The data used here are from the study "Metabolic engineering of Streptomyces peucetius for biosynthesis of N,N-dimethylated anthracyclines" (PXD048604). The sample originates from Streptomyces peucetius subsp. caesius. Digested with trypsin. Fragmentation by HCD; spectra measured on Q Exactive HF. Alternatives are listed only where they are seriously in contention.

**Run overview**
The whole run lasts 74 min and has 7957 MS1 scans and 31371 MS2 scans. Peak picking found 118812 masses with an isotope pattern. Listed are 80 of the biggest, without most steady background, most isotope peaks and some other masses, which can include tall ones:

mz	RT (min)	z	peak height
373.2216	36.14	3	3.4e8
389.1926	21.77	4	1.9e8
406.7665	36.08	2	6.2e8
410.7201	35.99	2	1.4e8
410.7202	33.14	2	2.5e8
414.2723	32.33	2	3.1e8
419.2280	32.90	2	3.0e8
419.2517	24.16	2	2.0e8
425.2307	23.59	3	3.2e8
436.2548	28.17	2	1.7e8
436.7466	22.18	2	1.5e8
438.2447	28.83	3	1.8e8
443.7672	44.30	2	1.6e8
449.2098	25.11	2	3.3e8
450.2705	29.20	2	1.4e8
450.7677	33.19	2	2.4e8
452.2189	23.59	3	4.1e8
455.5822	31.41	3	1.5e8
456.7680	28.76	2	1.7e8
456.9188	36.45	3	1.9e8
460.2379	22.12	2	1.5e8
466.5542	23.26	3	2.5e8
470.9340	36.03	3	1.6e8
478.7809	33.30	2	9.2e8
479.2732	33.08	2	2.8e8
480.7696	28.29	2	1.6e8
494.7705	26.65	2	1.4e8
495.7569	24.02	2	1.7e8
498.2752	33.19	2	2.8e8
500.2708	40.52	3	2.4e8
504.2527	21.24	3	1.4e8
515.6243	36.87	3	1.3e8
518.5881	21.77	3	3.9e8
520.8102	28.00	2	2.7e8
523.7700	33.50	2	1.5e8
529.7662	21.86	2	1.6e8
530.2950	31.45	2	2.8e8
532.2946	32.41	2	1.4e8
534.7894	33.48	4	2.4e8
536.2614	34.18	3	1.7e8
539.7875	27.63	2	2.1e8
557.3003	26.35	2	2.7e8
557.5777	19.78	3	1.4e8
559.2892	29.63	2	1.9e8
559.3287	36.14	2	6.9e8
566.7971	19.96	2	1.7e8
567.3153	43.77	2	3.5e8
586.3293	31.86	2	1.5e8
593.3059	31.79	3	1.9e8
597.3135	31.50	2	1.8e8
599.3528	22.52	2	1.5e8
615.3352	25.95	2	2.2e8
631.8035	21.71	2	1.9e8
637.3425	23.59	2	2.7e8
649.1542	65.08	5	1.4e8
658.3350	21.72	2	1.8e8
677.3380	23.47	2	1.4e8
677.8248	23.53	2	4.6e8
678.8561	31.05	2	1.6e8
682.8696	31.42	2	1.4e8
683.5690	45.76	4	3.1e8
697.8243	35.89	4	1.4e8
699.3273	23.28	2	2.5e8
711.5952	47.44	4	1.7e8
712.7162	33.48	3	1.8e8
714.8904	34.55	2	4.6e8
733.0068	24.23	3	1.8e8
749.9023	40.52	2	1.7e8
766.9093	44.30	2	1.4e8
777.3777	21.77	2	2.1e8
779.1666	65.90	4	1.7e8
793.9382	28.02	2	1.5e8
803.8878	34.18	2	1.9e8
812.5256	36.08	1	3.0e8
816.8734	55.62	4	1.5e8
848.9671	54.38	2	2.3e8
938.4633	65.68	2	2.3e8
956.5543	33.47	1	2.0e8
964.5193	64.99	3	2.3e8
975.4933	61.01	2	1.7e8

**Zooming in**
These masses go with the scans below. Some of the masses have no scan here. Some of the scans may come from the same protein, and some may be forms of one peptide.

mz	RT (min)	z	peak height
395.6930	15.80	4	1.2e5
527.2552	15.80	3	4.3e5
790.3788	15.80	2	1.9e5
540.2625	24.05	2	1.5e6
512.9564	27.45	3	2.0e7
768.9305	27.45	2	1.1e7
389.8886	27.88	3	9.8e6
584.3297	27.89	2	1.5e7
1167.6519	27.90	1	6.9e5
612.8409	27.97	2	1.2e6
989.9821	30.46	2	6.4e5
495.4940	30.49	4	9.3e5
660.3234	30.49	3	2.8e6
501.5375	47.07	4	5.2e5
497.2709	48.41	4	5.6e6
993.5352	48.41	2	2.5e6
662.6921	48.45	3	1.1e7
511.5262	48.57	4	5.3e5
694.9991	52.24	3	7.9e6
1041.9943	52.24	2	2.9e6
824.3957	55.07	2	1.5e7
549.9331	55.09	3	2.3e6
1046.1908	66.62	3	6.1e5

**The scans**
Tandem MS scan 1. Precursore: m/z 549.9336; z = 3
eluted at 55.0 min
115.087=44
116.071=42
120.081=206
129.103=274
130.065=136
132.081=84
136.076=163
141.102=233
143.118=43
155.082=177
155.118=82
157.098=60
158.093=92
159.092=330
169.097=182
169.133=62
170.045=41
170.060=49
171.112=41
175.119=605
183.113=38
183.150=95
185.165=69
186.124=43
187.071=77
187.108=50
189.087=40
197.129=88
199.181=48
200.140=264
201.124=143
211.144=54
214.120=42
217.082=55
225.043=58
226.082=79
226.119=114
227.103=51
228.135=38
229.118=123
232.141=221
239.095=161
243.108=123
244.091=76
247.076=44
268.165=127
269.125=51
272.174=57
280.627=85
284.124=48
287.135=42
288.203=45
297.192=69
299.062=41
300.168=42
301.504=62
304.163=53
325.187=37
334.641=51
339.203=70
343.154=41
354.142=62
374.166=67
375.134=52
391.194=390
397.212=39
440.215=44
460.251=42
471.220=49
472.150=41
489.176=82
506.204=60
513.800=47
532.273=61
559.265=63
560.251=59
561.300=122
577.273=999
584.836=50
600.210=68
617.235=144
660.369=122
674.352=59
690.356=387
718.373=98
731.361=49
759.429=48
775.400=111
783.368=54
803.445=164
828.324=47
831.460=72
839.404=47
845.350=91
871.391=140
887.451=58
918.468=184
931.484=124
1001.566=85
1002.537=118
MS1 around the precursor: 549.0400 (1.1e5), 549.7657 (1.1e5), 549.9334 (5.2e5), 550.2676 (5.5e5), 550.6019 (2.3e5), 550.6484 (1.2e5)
Peak labels:
mz,ion
175.119,y1 +R
304.163,y2 +E
391.194,y3 +S
577.273,y4 +W
690.356,y5 +L
803.445,y6 +I
918.468,y7 +D
247.076,b2 +MD
375.134,b3 +Q
489.176,b4 +N
617.235,b5 +Q
845.350,b7 +LD
158.093,y1-17
287.135,y2-17
374.166,y3-17
559.265,y4-18
560.251,y4-17
280.627,y4-17^2
472.150,b4-17
600.210,b5-17
828.324,b7-17
471.220,int NQLD
159.092,imm W
Rank 1: MDQNQLDILWSER 99%
Another precursor seems to contribute: LPIQVPAGVDVTIDGR [z=3] - b2 211.144, y2 232.141, y4 460.251, y5 561.300, y6 660.369, y7 775.400, y9 931.484

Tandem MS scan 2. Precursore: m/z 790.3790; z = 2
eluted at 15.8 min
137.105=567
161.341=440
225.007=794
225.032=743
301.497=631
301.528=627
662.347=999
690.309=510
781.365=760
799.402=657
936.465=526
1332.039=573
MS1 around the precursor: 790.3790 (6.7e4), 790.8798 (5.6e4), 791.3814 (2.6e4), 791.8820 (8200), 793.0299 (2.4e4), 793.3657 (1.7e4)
Peak labels:
mz,ion
662.347,y8
799.402,y9 +H
936.465,y10 +H
690.309,y15^2
781.365,prec-18^2
Rank 1: LSAAADDHHGASATGAK 90%

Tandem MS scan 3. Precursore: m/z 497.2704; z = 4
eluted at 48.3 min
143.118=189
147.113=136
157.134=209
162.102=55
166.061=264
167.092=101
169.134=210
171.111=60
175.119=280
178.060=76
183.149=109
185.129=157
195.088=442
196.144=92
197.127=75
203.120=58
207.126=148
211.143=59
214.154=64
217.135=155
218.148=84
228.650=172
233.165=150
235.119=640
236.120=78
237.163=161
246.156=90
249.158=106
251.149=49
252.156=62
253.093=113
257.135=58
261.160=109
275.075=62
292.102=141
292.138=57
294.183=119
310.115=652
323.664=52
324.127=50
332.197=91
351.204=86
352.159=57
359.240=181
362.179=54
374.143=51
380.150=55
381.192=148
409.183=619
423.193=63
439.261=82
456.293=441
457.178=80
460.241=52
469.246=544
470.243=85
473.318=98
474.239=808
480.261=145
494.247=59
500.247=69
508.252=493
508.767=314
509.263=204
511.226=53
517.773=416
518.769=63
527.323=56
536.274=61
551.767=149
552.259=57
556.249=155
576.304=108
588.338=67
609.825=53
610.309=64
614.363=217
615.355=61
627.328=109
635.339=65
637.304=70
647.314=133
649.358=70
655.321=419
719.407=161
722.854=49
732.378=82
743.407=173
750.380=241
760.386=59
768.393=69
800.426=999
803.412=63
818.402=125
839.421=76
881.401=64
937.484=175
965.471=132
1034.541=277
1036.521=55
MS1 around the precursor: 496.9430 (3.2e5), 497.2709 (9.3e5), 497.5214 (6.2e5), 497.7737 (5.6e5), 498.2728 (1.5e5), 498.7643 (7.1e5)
Peak labels:
mz,ion
175.119,y1 +R
246.156,y2 +A
359.240,y3 +L
456.293,y4 +P
228.650,y4^2
614.363,y6 +SA
743.407,y7 +E
800.426,y8 +G
937.484,y9 +H
469.246,y9^2
1034.541,y10 +P
517.773,y10^2
195.088,b2 +GH
310.115,b3 +D
409.183,b4 +V
508.252,b5 +V
655.321,b6 +F
460.241,y9-18^2
508.767,y10-18^2
509.263,y10-17^2
292.102,b3-18
637.304,b6-18
167.092,a2
627.328,a6
157.134,int LA-28
183.149,int LP-28
185.129,int LA
207.126,int PH-28
211.143,int LP
233.165,int FL-28
235.119,int PH
253.093,int HD
261.160,int FL
292.138,int PHG
332.197,int FLA
352.159,int HDV
Rank 1: GHDVVFLALPHGESAPLAR 99%

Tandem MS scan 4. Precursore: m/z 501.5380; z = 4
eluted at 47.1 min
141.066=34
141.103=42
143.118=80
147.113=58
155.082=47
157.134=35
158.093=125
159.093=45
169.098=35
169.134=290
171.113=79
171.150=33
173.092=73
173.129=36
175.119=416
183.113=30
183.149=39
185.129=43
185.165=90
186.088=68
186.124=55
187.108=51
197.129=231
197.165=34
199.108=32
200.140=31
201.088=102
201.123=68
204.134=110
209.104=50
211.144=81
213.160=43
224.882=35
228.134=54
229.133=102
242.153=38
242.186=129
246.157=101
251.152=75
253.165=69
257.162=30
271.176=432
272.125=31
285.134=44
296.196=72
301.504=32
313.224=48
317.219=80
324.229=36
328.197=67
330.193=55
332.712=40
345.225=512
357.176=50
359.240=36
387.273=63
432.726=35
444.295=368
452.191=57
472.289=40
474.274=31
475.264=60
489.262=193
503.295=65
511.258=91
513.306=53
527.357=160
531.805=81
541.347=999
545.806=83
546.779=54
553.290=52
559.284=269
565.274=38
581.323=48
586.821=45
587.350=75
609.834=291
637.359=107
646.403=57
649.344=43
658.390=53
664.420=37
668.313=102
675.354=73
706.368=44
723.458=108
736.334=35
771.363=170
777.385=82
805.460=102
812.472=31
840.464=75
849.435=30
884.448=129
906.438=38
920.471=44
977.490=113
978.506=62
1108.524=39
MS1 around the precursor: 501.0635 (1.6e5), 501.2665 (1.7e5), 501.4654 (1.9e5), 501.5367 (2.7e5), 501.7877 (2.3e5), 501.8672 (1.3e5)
Peak labels:
mz,ion
175.119,y1 +R
246.157,y2 +A
345.225,y3 +V
444.295,y4 +V
541.347,y5 +P
271.176,y5^2
242.186,b2 +LK
313.224,b3 +A
513.306,b5 +EA
840.464,b10
489.262,b11^2 +H
545.806,b12^2 +L
581.323,b13^2 +A
609.834,b14^2 +G
675.354,b15^2 +M
158.093,y1-17
229.133,y2-17
328.197,y3-17
296.196,b3-17
143.118,int VA-28
157.134,int LA-28
169.134,int PV-28
171.113,int VA
173.092,int AE-28
183.149,int LP-28
185.129,int LA
186.088,int AGG
197.129,int PV
200.140,int KA
201.088,int AE
211.144,int LP
251.152,int HL
272.125,int AEA
Rank 1: LKAEAGGGGVHLAGMLPVVAR 99%
From: Anti-sigma factor antagonist (OGH68_14035, A0ABY6IK13)

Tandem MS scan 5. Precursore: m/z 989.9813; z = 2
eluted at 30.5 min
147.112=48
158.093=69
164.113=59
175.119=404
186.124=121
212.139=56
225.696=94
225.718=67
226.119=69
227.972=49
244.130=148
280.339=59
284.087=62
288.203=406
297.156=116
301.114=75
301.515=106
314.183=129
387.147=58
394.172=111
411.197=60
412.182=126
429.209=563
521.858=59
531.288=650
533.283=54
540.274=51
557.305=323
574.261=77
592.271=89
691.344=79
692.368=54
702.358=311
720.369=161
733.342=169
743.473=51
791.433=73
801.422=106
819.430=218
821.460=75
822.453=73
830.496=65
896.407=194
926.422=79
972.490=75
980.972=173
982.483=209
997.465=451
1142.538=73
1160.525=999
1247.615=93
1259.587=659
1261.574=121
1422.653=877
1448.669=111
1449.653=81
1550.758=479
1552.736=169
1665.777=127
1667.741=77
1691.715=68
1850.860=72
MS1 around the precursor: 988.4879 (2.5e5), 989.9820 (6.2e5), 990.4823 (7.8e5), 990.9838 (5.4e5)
Peak labels:
mz,ion
175.119,y1 +R
288.203,y2 +L
531.288,y4 +NE
733.342,y6 +SD
896.407,y7 +Y
997.465,y8 +T
1160.525,y9 +Y
1259.587,y10 +V
1422.653,y11 +Y
1550.758,y12 +K
1665.777,y13 +D
1850.860,y15 +GQ
186.124,b2 +KG
314.183,b3 +Q
429.209,b4 +D
557.305,b5 +K
720.369,b6 +Y
819.430,b7 +V
1448.669,b12
158.093,y1-17
297.156,b3-17
411.197,b4-18
412.182,b4-17
540.274,b5-17
702.358,b6-18
801.422,b7-18
980.972,prec-18^2
244.130,int DK
301.114,int GQD
Rank 1: KGQDKYVYTYSDNELR 99%

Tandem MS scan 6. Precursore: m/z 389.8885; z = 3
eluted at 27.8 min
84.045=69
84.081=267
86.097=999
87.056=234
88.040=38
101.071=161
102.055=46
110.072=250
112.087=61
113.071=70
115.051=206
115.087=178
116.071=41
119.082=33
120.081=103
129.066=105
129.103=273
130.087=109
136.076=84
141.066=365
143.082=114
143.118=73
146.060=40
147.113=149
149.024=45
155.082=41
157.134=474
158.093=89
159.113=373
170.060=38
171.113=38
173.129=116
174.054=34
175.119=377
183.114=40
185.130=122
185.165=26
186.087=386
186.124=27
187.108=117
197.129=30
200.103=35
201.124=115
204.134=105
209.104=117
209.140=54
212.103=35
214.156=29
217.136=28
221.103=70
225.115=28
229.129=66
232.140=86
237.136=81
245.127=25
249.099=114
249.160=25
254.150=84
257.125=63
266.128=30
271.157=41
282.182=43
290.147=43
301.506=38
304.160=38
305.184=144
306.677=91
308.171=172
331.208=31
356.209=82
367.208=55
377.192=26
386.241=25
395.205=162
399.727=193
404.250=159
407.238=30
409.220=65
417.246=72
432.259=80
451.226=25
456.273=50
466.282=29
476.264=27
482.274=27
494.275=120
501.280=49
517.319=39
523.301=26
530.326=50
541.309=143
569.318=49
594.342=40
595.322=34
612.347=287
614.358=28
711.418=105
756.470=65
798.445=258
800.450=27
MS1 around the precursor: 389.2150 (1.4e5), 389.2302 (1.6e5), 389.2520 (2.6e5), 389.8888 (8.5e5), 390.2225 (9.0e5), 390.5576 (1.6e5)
Peak labels:
mz,ion
147.113,y1 +K
204.134,y2 +G
305.184,y3 +T
404.250,y4 +V
541.309,y5 +H
271.157,y5^2
612.347,y6 +A
306.677,y6^2
711.418,y7 +V
356.209,y7^2
798.445,y8 +S
399.727,y8^2
456.273,y9^2 +L
115.051,b2 +GG
186.087,b3 +A
257.125,b4 +A
129.103,y1-18
130.087,y1-17
186.124,y2-18
187.108,y2-17
386.241,y4-18
523.301,y5-18
594.342,y6-18
595.322,y6-17
87.056,a2
158.093,a3
229.129,a4
101.071,int GA-28
115.087,int AA-28
129.066,int GA
143.082,int AA
143.118,int VA-28
157.134,int AL-28
171.113,int VA
173.129,int LS-28
183.114,int LS-18
185.130,int AL
200.103,int GAA
201.124,int LS
209.104,int AH
209.140,int HV-28
237.136,int HV
308.171,int VAH
395.205,int SVAH
407.238,int VAHV
409.220,int AHVT
84.081,imm K-17
86.097,imm L/I
110.072,imm H
Rank 1: GGAALSVAHVTGK 99%

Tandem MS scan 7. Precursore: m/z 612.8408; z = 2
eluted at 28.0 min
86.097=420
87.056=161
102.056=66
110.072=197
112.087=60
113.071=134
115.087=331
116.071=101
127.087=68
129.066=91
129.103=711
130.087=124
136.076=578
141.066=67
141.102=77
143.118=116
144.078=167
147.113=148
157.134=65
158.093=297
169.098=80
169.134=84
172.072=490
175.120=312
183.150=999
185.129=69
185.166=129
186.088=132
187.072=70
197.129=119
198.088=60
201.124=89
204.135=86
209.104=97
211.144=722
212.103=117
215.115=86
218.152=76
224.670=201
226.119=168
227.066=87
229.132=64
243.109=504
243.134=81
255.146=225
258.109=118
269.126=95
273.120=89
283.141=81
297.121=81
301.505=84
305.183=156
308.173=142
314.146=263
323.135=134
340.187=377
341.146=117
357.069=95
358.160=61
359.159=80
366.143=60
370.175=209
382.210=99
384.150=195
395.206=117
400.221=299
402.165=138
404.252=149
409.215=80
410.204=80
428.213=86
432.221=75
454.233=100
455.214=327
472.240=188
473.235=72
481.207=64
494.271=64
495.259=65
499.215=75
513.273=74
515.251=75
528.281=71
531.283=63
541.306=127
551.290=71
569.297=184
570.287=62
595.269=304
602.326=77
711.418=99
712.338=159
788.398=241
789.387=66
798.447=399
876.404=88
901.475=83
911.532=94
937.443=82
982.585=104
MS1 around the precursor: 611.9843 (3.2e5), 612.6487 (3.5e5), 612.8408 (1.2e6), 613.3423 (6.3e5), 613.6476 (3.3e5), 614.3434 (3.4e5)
Against scan 6, this peptide measures about 57.02 Da heavier. Recurring here: that scan's y1, y2, y3, y4, y5, y7 and y8. Shifted by that mass: that scan's b2 to 172.072, b3 to 243.109, b4 to 314.146.
Peak labels:
mz,ion
147.113,y1 +K
204.135,y2 +G
305.183,y3 +T
404.252,y4 +V
541.306,y5 +H
711.418,y7 +VA
798.447,y8 +S
911.532,y9 +L
172.072,b2 +(cam)-GG
243.109,b3 +A
314.146,b4 +A
129.103,y1-18
130.087,y1-17
409.215,b5-18
87.056,a1
144.078,a2
215.115,a3
308.173,int VAH
395.206,int SVAH
86.097,imm L/I
110.072,imm H
Rank 1: (cam)-GGAALSVAHVTGK 50%; alternatively something else 50%

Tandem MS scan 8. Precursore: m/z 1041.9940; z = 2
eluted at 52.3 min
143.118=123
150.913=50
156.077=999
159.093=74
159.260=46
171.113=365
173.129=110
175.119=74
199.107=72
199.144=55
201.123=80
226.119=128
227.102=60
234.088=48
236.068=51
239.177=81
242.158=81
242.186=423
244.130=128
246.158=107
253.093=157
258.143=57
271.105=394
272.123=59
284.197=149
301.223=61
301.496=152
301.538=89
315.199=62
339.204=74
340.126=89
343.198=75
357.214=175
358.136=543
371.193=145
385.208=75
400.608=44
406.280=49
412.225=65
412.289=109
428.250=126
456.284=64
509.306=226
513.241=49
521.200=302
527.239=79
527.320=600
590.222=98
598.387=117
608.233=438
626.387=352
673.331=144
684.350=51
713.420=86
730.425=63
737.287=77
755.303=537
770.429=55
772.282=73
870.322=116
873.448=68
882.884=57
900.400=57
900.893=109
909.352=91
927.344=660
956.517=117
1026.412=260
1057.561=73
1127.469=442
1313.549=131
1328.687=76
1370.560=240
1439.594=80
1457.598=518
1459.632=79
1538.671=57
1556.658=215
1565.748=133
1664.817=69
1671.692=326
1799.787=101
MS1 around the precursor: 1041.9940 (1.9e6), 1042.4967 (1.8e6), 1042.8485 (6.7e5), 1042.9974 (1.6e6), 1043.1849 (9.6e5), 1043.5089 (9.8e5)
Peak labels:
mz,ion
156.077,y1 +H
271.105,y2 +D
358.136,y3 +S
521.200,y4 +Y
608.233,y5 +S
755.303,y6 +F
870.322,y7 +D
927.344,y8 +G
1026.412,y9 +V
1127.469,y10 +T
1313.549,y11 +W
1370.560,y12 +G
1457.598,y13 +S
1556.658,y14 +V
1671.692,y15 +D
1799.787,y16 +K
900.400,y16^2
171.113,b2 +VA
284.197,b3 +I
412.289,b4 +K
527.320,b5 +D
626.387,b6 +V
713.420,b7 +S
770.429,b8 +G
956.517,b9 +W
1057.561,b10 +T
1328.687,b13 +VGD
253.093,y2-18
340.126,y3-18
590.222,y5-18
737.287,y6-18
909.352,y8-18
1439.594,y13-18
1538.671,y14-18
509.306,b5-18
143.118,a2
173.129,int TV-28
201.123,int TV
242.186,int IK
244.130,int KD
258.143,int TVG
272.123,int VGD
343.198,int KDV
357.214,int IKD
428.250,int AIKD
456.284,int IKDV
159.093,imm W
Rank 1: VAIKDVSGWTVGDFSYSDH 99%

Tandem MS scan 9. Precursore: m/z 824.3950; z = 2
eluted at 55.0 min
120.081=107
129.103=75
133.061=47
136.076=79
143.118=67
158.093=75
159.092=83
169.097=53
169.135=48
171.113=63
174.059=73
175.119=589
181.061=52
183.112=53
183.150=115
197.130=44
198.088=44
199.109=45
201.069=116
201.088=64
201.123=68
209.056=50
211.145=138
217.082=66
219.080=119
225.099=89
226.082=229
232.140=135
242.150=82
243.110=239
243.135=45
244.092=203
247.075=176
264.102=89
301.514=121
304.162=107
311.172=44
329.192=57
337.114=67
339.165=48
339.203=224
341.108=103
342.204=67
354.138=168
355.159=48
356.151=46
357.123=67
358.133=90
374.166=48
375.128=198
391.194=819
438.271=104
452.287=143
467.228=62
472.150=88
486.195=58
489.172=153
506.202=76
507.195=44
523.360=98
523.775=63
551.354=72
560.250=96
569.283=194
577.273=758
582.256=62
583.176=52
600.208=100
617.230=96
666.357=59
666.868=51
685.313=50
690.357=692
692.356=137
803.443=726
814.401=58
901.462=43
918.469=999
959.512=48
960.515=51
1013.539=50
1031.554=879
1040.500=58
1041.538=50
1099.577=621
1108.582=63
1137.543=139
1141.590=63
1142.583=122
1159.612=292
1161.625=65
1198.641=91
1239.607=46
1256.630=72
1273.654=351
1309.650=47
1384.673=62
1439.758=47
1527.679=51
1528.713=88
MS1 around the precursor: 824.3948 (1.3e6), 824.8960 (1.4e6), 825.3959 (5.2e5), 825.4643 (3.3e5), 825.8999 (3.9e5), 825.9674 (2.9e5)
Same neutral mass as scan 1, in a different charge state and at about the same time. Recurring here: scan 1's b5, y1, y2, y3, y4, y5, y6 and y7.
Peak labels:
mz,ion
175.119,y1 +R
304.162,y2 +E
391.194,y3 +S
577.273,y4 +W
690.357,y5 +L
803.443,y6 +I
918.469,y7 +D
1031.554,y8 +L
1159.612,y9 +Q
1273.654,y10 +N
247.075,b2 +MD
489.172,b4 +QN
617.230,b5 +Q
158.093,y1-17
374.166,y3-17
560.250,y4-17
1013.539,y8-18
1142.583,y9-17
1256.630,y10-17
692.356,y11-18^2
357.123,b3-18
472.150,b4-17
600.208,b5-17
219.080,a2
217.082,int SE
242.150,int QL
243.110,int QN
244.092,int DQ
342.204,int LDI
358.133,int DQN
486.195,int DQNQ
159.092,imm W
Rank 1: MDQNQLDILWSER 99%

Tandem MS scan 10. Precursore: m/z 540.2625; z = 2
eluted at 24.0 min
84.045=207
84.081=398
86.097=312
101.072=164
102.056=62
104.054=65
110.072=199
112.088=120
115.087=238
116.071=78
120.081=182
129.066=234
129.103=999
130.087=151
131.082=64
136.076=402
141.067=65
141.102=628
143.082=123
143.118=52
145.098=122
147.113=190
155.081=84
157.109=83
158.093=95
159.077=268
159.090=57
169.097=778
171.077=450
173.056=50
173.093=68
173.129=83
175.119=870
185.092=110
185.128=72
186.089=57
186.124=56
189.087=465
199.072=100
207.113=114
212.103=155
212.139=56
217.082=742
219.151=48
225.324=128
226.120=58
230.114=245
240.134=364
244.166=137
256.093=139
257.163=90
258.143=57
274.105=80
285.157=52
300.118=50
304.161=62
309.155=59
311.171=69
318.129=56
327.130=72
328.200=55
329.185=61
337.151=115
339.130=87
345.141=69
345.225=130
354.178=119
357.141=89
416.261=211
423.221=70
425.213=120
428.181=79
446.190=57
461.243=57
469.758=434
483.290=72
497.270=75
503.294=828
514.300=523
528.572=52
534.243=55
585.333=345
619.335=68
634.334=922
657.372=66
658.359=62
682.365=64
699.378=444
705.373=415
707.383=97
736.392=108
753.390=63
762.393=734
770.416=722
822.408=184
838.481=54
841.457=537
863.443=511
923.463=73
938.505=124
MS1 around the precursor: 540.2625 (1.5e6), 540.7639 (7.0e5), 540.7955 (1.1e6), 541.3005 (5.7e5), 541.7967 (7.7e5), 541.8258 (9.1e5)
Peak labels:
mz,ion
175.119,y1 +R
345.225,y3 +AV
416.261,y4 +A
503.294,y5 +S
634.334,y6 +M
705.373,y7 +A
762.393,y8 +G
863.443,y9 +T
217.082,b2 +TD
318.129,b3 +T
446.190,b5 +GA
157.109,y1-18
158.093,y1-17
257.163,y2-17
328.200,y3-17
309.155,y6-17^2
423.221,y9-18^2
199.072,b2-18
300.118,b3-18
357.141,b4-18
428.181,b5-18
189.087,a2
212.103,int TGA-18
230.114,int TGA
256.093,int DTG-18
274.105,int DTG
329.185,int SAAV
345.141,int DTGA
104.054,imm M
112.088,imm R-17
Rank 1: TDTGAMSAAVR 99%

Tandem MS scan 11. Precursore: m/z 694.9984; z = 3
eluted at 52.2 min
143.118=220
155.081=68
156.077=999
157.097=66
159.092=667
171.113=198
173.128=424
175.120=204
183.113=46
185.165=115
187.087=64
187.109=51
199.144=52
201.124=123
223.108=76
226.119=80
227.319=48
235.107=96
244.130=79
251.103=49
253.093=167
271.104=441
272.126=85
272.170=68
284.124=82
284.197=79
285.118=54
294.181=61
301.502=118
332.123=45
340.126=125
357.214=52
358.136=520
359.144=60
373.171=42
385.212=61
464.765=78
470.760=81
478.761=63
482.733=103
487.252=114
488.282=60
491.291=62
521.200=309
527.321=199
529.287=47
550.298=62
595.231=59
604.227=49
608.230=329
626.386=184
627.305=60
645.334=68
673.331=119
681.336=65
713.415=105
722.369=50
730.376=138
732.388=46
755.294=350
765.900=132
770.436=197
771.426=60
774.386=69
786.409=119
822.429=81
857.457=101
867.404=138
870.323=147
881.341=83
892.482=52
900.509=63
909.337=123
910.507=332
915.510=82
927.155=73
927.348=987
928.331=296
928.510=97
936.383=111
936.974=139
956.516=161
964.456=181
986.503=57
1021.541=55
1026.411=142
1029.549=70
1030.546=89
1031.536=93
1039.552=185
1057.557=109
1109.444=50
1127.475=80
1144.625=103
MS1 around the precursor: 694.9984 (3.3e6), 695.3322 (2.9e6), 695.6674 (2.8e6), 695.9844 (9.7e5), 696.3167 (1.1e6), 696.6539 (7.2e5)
Same neutral mass as scan 8, in a different charge state and at about the same time. Recurring here: that scan's y3, y4, y5, y6, y7, y8, y9 and y10.
Peak labels:
mz,ion
156.077,y1 +H
271.104,y2 +D
358.136,y3 +S
521.200,y4 +Y
608.230,y5 +S
755.294,y6 +F
870.323,y7 +D
927.348,y8 +G
1026.411,y9 +V
1127.475,y10 +T
171.113,b2 +VA
284.197,b3 +I
527.321,b5 +KD
626.386,b6 +V
713.415,b7 +S
357.214,b7^2
770.436,b8 +G
956.516,b9 +W
478.761,b9^2
1057.557,b10 +T
529.287,b10^2
964.456,b18^2
253.093,y2-18
340.126,y3-18
909.337,y8-18
1109.444,y10-18
1039.552,b10-18
143.118,a2
157.097,int VG
173.128,int TV-28
183.113,int TV-18
187.109,int VS
201.124,int TV
223.108,int SY-28
235.107,int FS
244.130,int KD
251.103,int SY
272.126,int VGD
373.171,int TVGD
159.092,imm W
Rank 1: VAIKDVSGWTVGDFSYSDH 99%

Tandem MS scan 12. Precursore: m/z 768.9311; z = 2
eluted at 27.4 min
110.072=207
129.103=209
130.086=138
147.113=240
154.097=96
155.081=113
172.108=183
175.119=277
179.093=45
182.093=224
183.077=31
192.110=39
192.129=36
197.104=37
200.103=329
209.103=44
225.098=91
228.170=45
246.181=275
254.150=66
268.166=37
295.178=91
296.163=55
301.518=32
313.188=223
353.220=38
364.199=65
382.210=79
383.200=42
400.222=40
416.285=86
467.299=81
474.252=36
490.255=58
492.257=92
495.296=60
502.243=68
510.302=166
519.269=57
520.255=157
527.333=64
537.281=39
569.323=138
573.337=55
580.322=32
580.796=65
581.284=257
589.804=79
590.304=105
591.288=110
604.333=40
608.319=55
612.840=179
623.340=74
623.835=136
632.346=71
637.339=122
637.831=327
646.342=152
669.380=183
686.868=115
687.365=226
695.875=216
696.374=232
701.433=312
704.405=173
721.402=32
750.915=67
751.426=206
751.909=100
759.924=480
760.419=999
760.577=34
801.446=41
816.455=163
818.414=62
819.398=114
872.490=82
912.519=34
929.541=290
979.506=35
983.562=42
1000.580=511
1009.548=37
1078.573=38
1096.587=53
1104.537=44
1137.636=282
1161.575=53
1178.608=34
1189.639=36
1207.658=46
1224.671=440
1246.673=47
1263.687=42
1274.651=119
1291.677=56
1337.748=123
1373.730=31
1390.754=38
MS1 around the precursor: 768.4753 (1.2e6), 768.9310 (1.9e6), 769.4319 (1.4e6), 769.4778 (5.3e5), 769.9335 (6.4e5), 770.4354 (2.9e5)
Peak labels:
mz,ion
147.113,y1 +K
246.181,y2 +V
416.285,y4 +GI
701.433,y6 +RE
816.455,y7 +D
929.541,y8 +I
1000.580,y9 +A
1137.636,y10 +H
569.323,y10^2
1224.671,y11 +S
612.840,y11^2
1337.748,y12 +I
669.380,y12^2
200.103,b2 +QA
313.188,b3 +I
400.222,b4 +S
537.281,b5 +H
608.319,b6 +A
721.402,b7 +I
1178.608,b11
589.804,b11^2
1291.677,b12 +I
646.342,b12^2
1390.754,b13 +V
695.875,b13^2
129.103,y1-18
130.086,y1-17
228.170,y2-18
912.519,y8-17
983.562,y9-17
1207.658,y11-17
604.333,y11-17^2
182.093,b2-18
183.077,b2-17
295.178,b3-18
296.163,b3-17
382.210,b4-18
519.269,b5-18
520.255,b5-17
590.304,b6-18
591.288,b6-17
818.414,b8-18
819.398,b8-17
1104.537,b10-17
1161.575,b11-17
580.796,b11-18^2
581.284,b11-17^2
1274.651,b12-17
637.339,b12-18^2
637.831,b12-17^2
1373.730,b13-17
686.868,b13-18^2
687.365,b13-17^2
172.108,a2
580.322,a6
1263.687,a12
759.924,prec-18^2
760.419,prec-17^2
197.104,int SH-28
209.103,int HA
225.098,int SH
110.072,imm H
696.374,b13^2 iso1
Rank 1: QAISHAIDREGIVK 99%

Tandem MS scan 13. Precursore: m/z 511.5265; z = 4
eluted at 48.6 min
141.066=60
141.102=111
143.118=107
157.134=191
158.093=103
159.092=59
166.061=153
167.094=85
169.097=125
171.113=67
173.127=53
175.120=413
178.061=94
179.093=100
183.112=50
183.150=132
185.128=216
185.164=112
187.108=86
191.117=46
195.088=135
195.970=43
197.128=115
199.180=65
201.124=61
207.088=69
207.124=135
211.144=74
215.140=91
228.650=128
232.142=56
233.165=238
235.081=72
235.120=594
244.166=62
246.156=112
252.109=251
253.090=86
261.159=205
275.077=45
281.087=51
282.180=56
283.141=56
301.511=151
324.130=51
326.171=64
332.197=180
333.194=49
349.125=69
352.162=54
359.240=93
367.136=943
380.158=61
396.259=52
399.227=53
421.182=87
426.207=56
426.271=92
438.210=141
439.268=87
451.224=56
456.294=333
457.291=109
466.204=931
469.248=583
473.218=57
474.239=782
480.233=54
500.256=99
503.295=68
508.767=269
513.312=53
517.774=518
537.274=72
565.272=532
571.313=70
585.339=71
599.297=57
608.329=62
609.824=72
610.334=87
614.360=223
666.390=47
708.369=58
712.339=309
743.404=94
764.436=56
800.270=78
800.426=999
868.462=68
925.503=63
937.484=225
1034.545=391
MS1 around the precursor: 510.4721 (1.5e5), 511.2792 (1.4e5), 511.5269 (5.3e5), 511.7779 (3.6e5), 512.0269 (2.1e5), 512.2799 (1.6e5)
Against scan 3, this peptide measures about 57.02 Da heavier. Recurring here: that scan's y4^2, y6, y7, y8, y9, y9^2, y10 and y10^2. Shifted by that mass: that scan's b2 to 252.109, b3 to 367.136, b4 to 466.204, b5 to 565.272, b6 to 712.339.
Peak labels:
mz,ion
175.120,y1 +R
246.156,y2 +A
359.240,y3 +L
456.294,y4 +P
228.650,y4^2
614.360,y6 +SA
743.404,y7 +E
800.426,y8 +G
937.484,y9 +H
469.248,y9^2
1034.545,y10 +P
517.774,y10^2
252.109,b2 +(cam)-GH
367.136,b3 +D
466.204,b4 +V
565.272,b5 +V
283.141,b5^2
712.339,b6 +F
158.093,y1-17
439.268,y4-17
508.767,y10-18^2
349.125,b3-18
438.210,a4
537.274,a5
141.102,int AP-28
157.134,int LA-28
167.094,int HG-28
169.097,int AP
183.150,int LP-28
185.128,int LA
195.088,int HG
207.124,int PH-28
211.144,int LP
233.165,int FL-28
235.120,int PH
261.159,int FL
282.180,int ALP
324.130,int HGE
332.197,int FLA
352.162,int HDV
421.182,int PHGE
Rank 1: (cam)-GHDVVFLALPHGESAPLAR 65%; alternatively GH(cam)DVVFLALPHGESAPLAR 5%; alternatively something else 30%
Positional isomers that this scan does not fully resolve.

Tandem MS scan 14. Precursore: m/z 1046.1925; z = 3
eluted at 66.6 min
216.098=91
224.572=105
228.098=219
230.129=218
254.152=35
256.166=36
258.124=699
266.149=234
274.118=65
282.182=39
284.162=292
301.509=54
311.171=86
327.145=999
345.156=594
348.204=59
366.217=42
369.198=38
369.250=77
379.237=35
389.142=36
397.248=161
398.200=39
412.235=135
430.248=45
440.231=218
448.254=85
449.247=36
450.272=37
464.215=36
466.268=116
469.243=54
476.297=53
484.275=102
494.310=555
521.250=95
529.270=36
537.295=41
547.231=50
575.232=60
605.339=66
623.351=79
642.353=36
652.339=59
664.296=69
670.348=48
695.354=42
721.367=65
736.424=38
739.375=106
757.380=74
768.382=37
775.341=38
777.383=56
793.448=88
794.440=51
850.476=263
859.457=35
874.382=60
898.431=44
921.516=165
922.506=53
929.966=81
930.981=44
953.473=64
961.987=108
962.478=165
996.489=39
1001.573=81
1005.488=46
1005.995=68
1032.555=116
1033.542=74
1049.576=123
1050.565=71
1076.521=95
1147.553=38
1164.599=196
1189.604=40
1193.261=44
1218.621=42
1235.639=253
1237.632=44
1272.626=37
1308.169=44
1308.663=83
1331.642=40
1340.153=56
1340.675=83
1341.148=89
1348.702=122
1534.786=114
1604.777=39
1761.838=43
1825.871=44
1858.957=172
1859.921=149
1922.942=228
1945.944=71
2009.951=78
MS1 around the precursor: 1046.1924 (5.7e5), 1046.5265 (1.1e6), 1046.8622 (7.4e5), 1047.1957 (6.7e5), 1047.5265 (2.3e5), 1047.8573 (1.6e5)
Peak labels: no assignments
Rank 1: no peptide assigned

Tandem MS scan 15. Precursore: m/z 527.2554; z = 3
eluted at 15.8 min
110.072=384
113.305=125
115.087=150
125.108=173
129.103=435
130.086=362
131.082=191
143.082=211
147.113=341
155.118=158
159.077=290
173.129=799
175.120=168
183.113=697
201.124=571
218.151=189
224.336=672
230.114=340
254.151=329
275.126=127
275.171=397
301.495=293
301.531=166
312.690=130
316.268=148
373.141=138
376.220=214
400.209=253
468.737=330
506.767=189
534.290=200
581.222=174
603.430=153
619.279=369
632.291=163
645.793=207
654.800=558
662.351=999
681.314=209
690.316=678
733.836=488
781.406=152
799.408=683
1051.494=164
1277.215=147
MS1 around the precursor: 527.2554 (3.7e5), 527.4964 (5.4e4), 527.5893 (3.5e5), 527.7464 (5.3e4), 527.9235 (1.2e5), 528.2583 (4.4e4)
Same neutral mass as scan 2, at another charge and at about the same time. Recurring here: that scan's y8, y9 and y15^2.
Peak labels:
mz,ion
147.113,y1 +K
218.151,y2 +A
275.171,y3 +G
376.220,y4 +T
534.290,y6 +SA
662.351,y8 +GA
799.408,y9 +H
400.209,y9^2
468.737,y10^2 +H
1051.494,y11 +D
619.279,y13^2 +AD
654.800,y14^2 +A
690.316,y15^2 +A
733.836,y16^2 +S
201.124,b2 +LS
129.103,y1-18
130.086,y1-17
645.793,y14-18^2
681.314,y15-18^2
183.113,b2-18
254.151,b3-18
173.129,a2
115.087,int AA-28
131.082,int SA-28
143.082,int AA
159.077,int SA
230.114,int SAA
275.126,int HH
110.072,imm H
Rank 1: LSAAADDHHGASATGAK 99%

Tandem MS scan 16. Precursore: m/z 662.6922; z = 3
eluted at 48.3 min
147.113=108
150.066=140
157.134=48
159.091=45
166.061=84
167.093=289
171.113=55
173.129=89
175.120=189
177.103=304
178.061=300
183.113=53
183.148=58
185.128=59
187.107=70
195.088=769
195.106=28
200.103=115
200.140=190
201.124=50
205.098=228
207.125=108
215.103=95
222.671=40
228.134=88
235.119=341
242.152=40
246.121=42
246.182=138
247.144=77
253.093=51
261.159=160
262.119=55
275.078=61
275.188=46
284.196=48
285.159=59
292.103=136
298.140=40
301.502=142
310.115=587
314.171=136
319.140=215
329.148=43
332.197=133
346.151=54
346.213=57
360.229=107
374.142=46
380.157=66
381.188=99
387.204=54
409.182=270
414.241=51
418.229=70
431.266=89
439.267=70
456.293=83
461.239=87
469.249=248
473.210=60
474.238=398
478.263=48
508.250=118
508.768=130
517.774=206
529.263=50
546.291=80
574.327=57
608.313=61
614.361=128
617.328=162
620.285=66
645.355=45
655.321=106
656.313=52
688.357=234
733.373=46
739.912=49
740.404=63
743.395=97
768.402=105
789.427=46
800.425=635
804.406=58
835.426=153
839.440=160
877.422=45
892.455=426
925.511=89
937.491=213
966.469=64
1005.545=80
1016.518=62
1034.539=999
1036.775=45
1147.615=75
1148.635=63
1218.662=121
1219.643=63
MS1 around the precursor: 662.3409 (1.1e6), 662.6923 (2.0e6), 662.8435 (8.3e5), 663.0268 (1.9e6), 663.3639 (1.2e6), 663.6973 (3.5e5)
Same neutral mass as scan 3, in a different charge state and at about the same time. The peaks in common include that scan's y4, y6, y7, y8, y9, y9^2, y10 and y10^2.
Peak labels:
mz,ion
175.120,y1 +R
456.293,y4 +PLA
614.361,y6 +SA
743.395,y7 +E
800.425,y8 +G
937.491,y9 +H
469.249,y9^2
1034.539,y10 +P
517.774,y10^2
1147.615,y11 +L
1218.662,y12 +A
739.912,y14^2 +FL
195.088,b2 +GH
310.115,b3 +D
409.182,b4 +V
205.098,b4^2
508.250,b5 +V
655.321,b6 +F
768.402,b7 +L
839.440,b8 +A
439.267,y4-17
1016.518,y10-18
508.768,y10-18^2
292.103,b3-18
167.093,a2
381.188,a4
157.134,int LA-28
185.128,int LA
187.107,int DV-28
207.125,int PH-28
215.103,int DV
235.119,int PH
247.144,int VF
253.093,int HD
261.159,int FL
314.171,int DVV
332.197,int FLA
346.213,int VVF
360.229,int VFL
431.266,int VFLA
461.239,int DVVF
Rank 1: GHDVVFLALPHGESAPLAR 99%
Another precursor seems to contribute: GFNLGFAAQGDVK [z=2] - y1 147.113, y2 246.182, b3 319.140, y4 418.229, y5 546.291, y6 617.328, y8 835.426, y9 892.455

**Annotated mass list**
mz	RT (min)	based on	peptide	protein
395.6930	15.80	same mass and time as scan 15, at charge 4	LSAAADDHHGASATGAK	-
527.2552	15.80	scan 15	LSAAADDHHGASATGAK	-
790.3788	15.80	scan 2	LSAAADDHHGASATGAK	-
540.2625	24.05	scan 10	TDTGAMSAAVR	-
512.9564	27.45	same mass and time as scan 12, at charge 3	QAISHAIDREGIVK	-
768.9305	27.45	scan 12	QAISHAIDREGIVK	-
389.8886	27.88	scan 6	GGAALSVAHVTGK	-
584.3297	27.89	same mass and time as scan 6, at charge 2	GGAALSVAHVTGK	-
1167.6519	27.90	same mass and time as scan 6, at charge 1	GGAALSVAHVTGK	-
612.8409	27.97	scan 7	(cam)-GGAALSVAHVTGK (uncertain)	-
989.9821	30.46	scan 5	KGQDKYVYTYSDNELR	-
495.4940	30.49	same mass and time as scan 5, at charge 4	KGQDKYVYTYSDNELR	-
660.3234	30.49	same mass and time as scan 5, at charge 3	KGQDKYVYTYSDNELR	-
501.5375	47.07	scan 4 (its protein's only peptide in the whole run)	LKAEAGGGGVHLAGMLPVVAR	Anti-sigma factor antagonist (A0ABY6IK13) (rests on one peptide)
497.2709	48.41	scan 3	GHDVVFLALPHGESAPLAR	-
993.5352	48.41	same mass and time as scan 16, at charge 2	GHDVVFLALPHGESAPLAR	-
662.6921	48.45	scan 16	GHDVVFLALPHGESAPLAR	-
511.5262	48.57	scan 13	(cam)-GHDVVFLALPHGESAPLAR (uncertain)	-
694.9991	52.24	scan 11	VAIKDVSGWTVGDFSYSDH	-
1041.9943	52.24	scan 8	VAIKDVSGWTVGDFSYSDH	-
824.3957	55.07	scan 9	MDQNQLDILWSER	-
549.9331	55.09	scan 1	MDQNQLDILWSER	-
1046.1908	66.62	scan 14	unassigned	-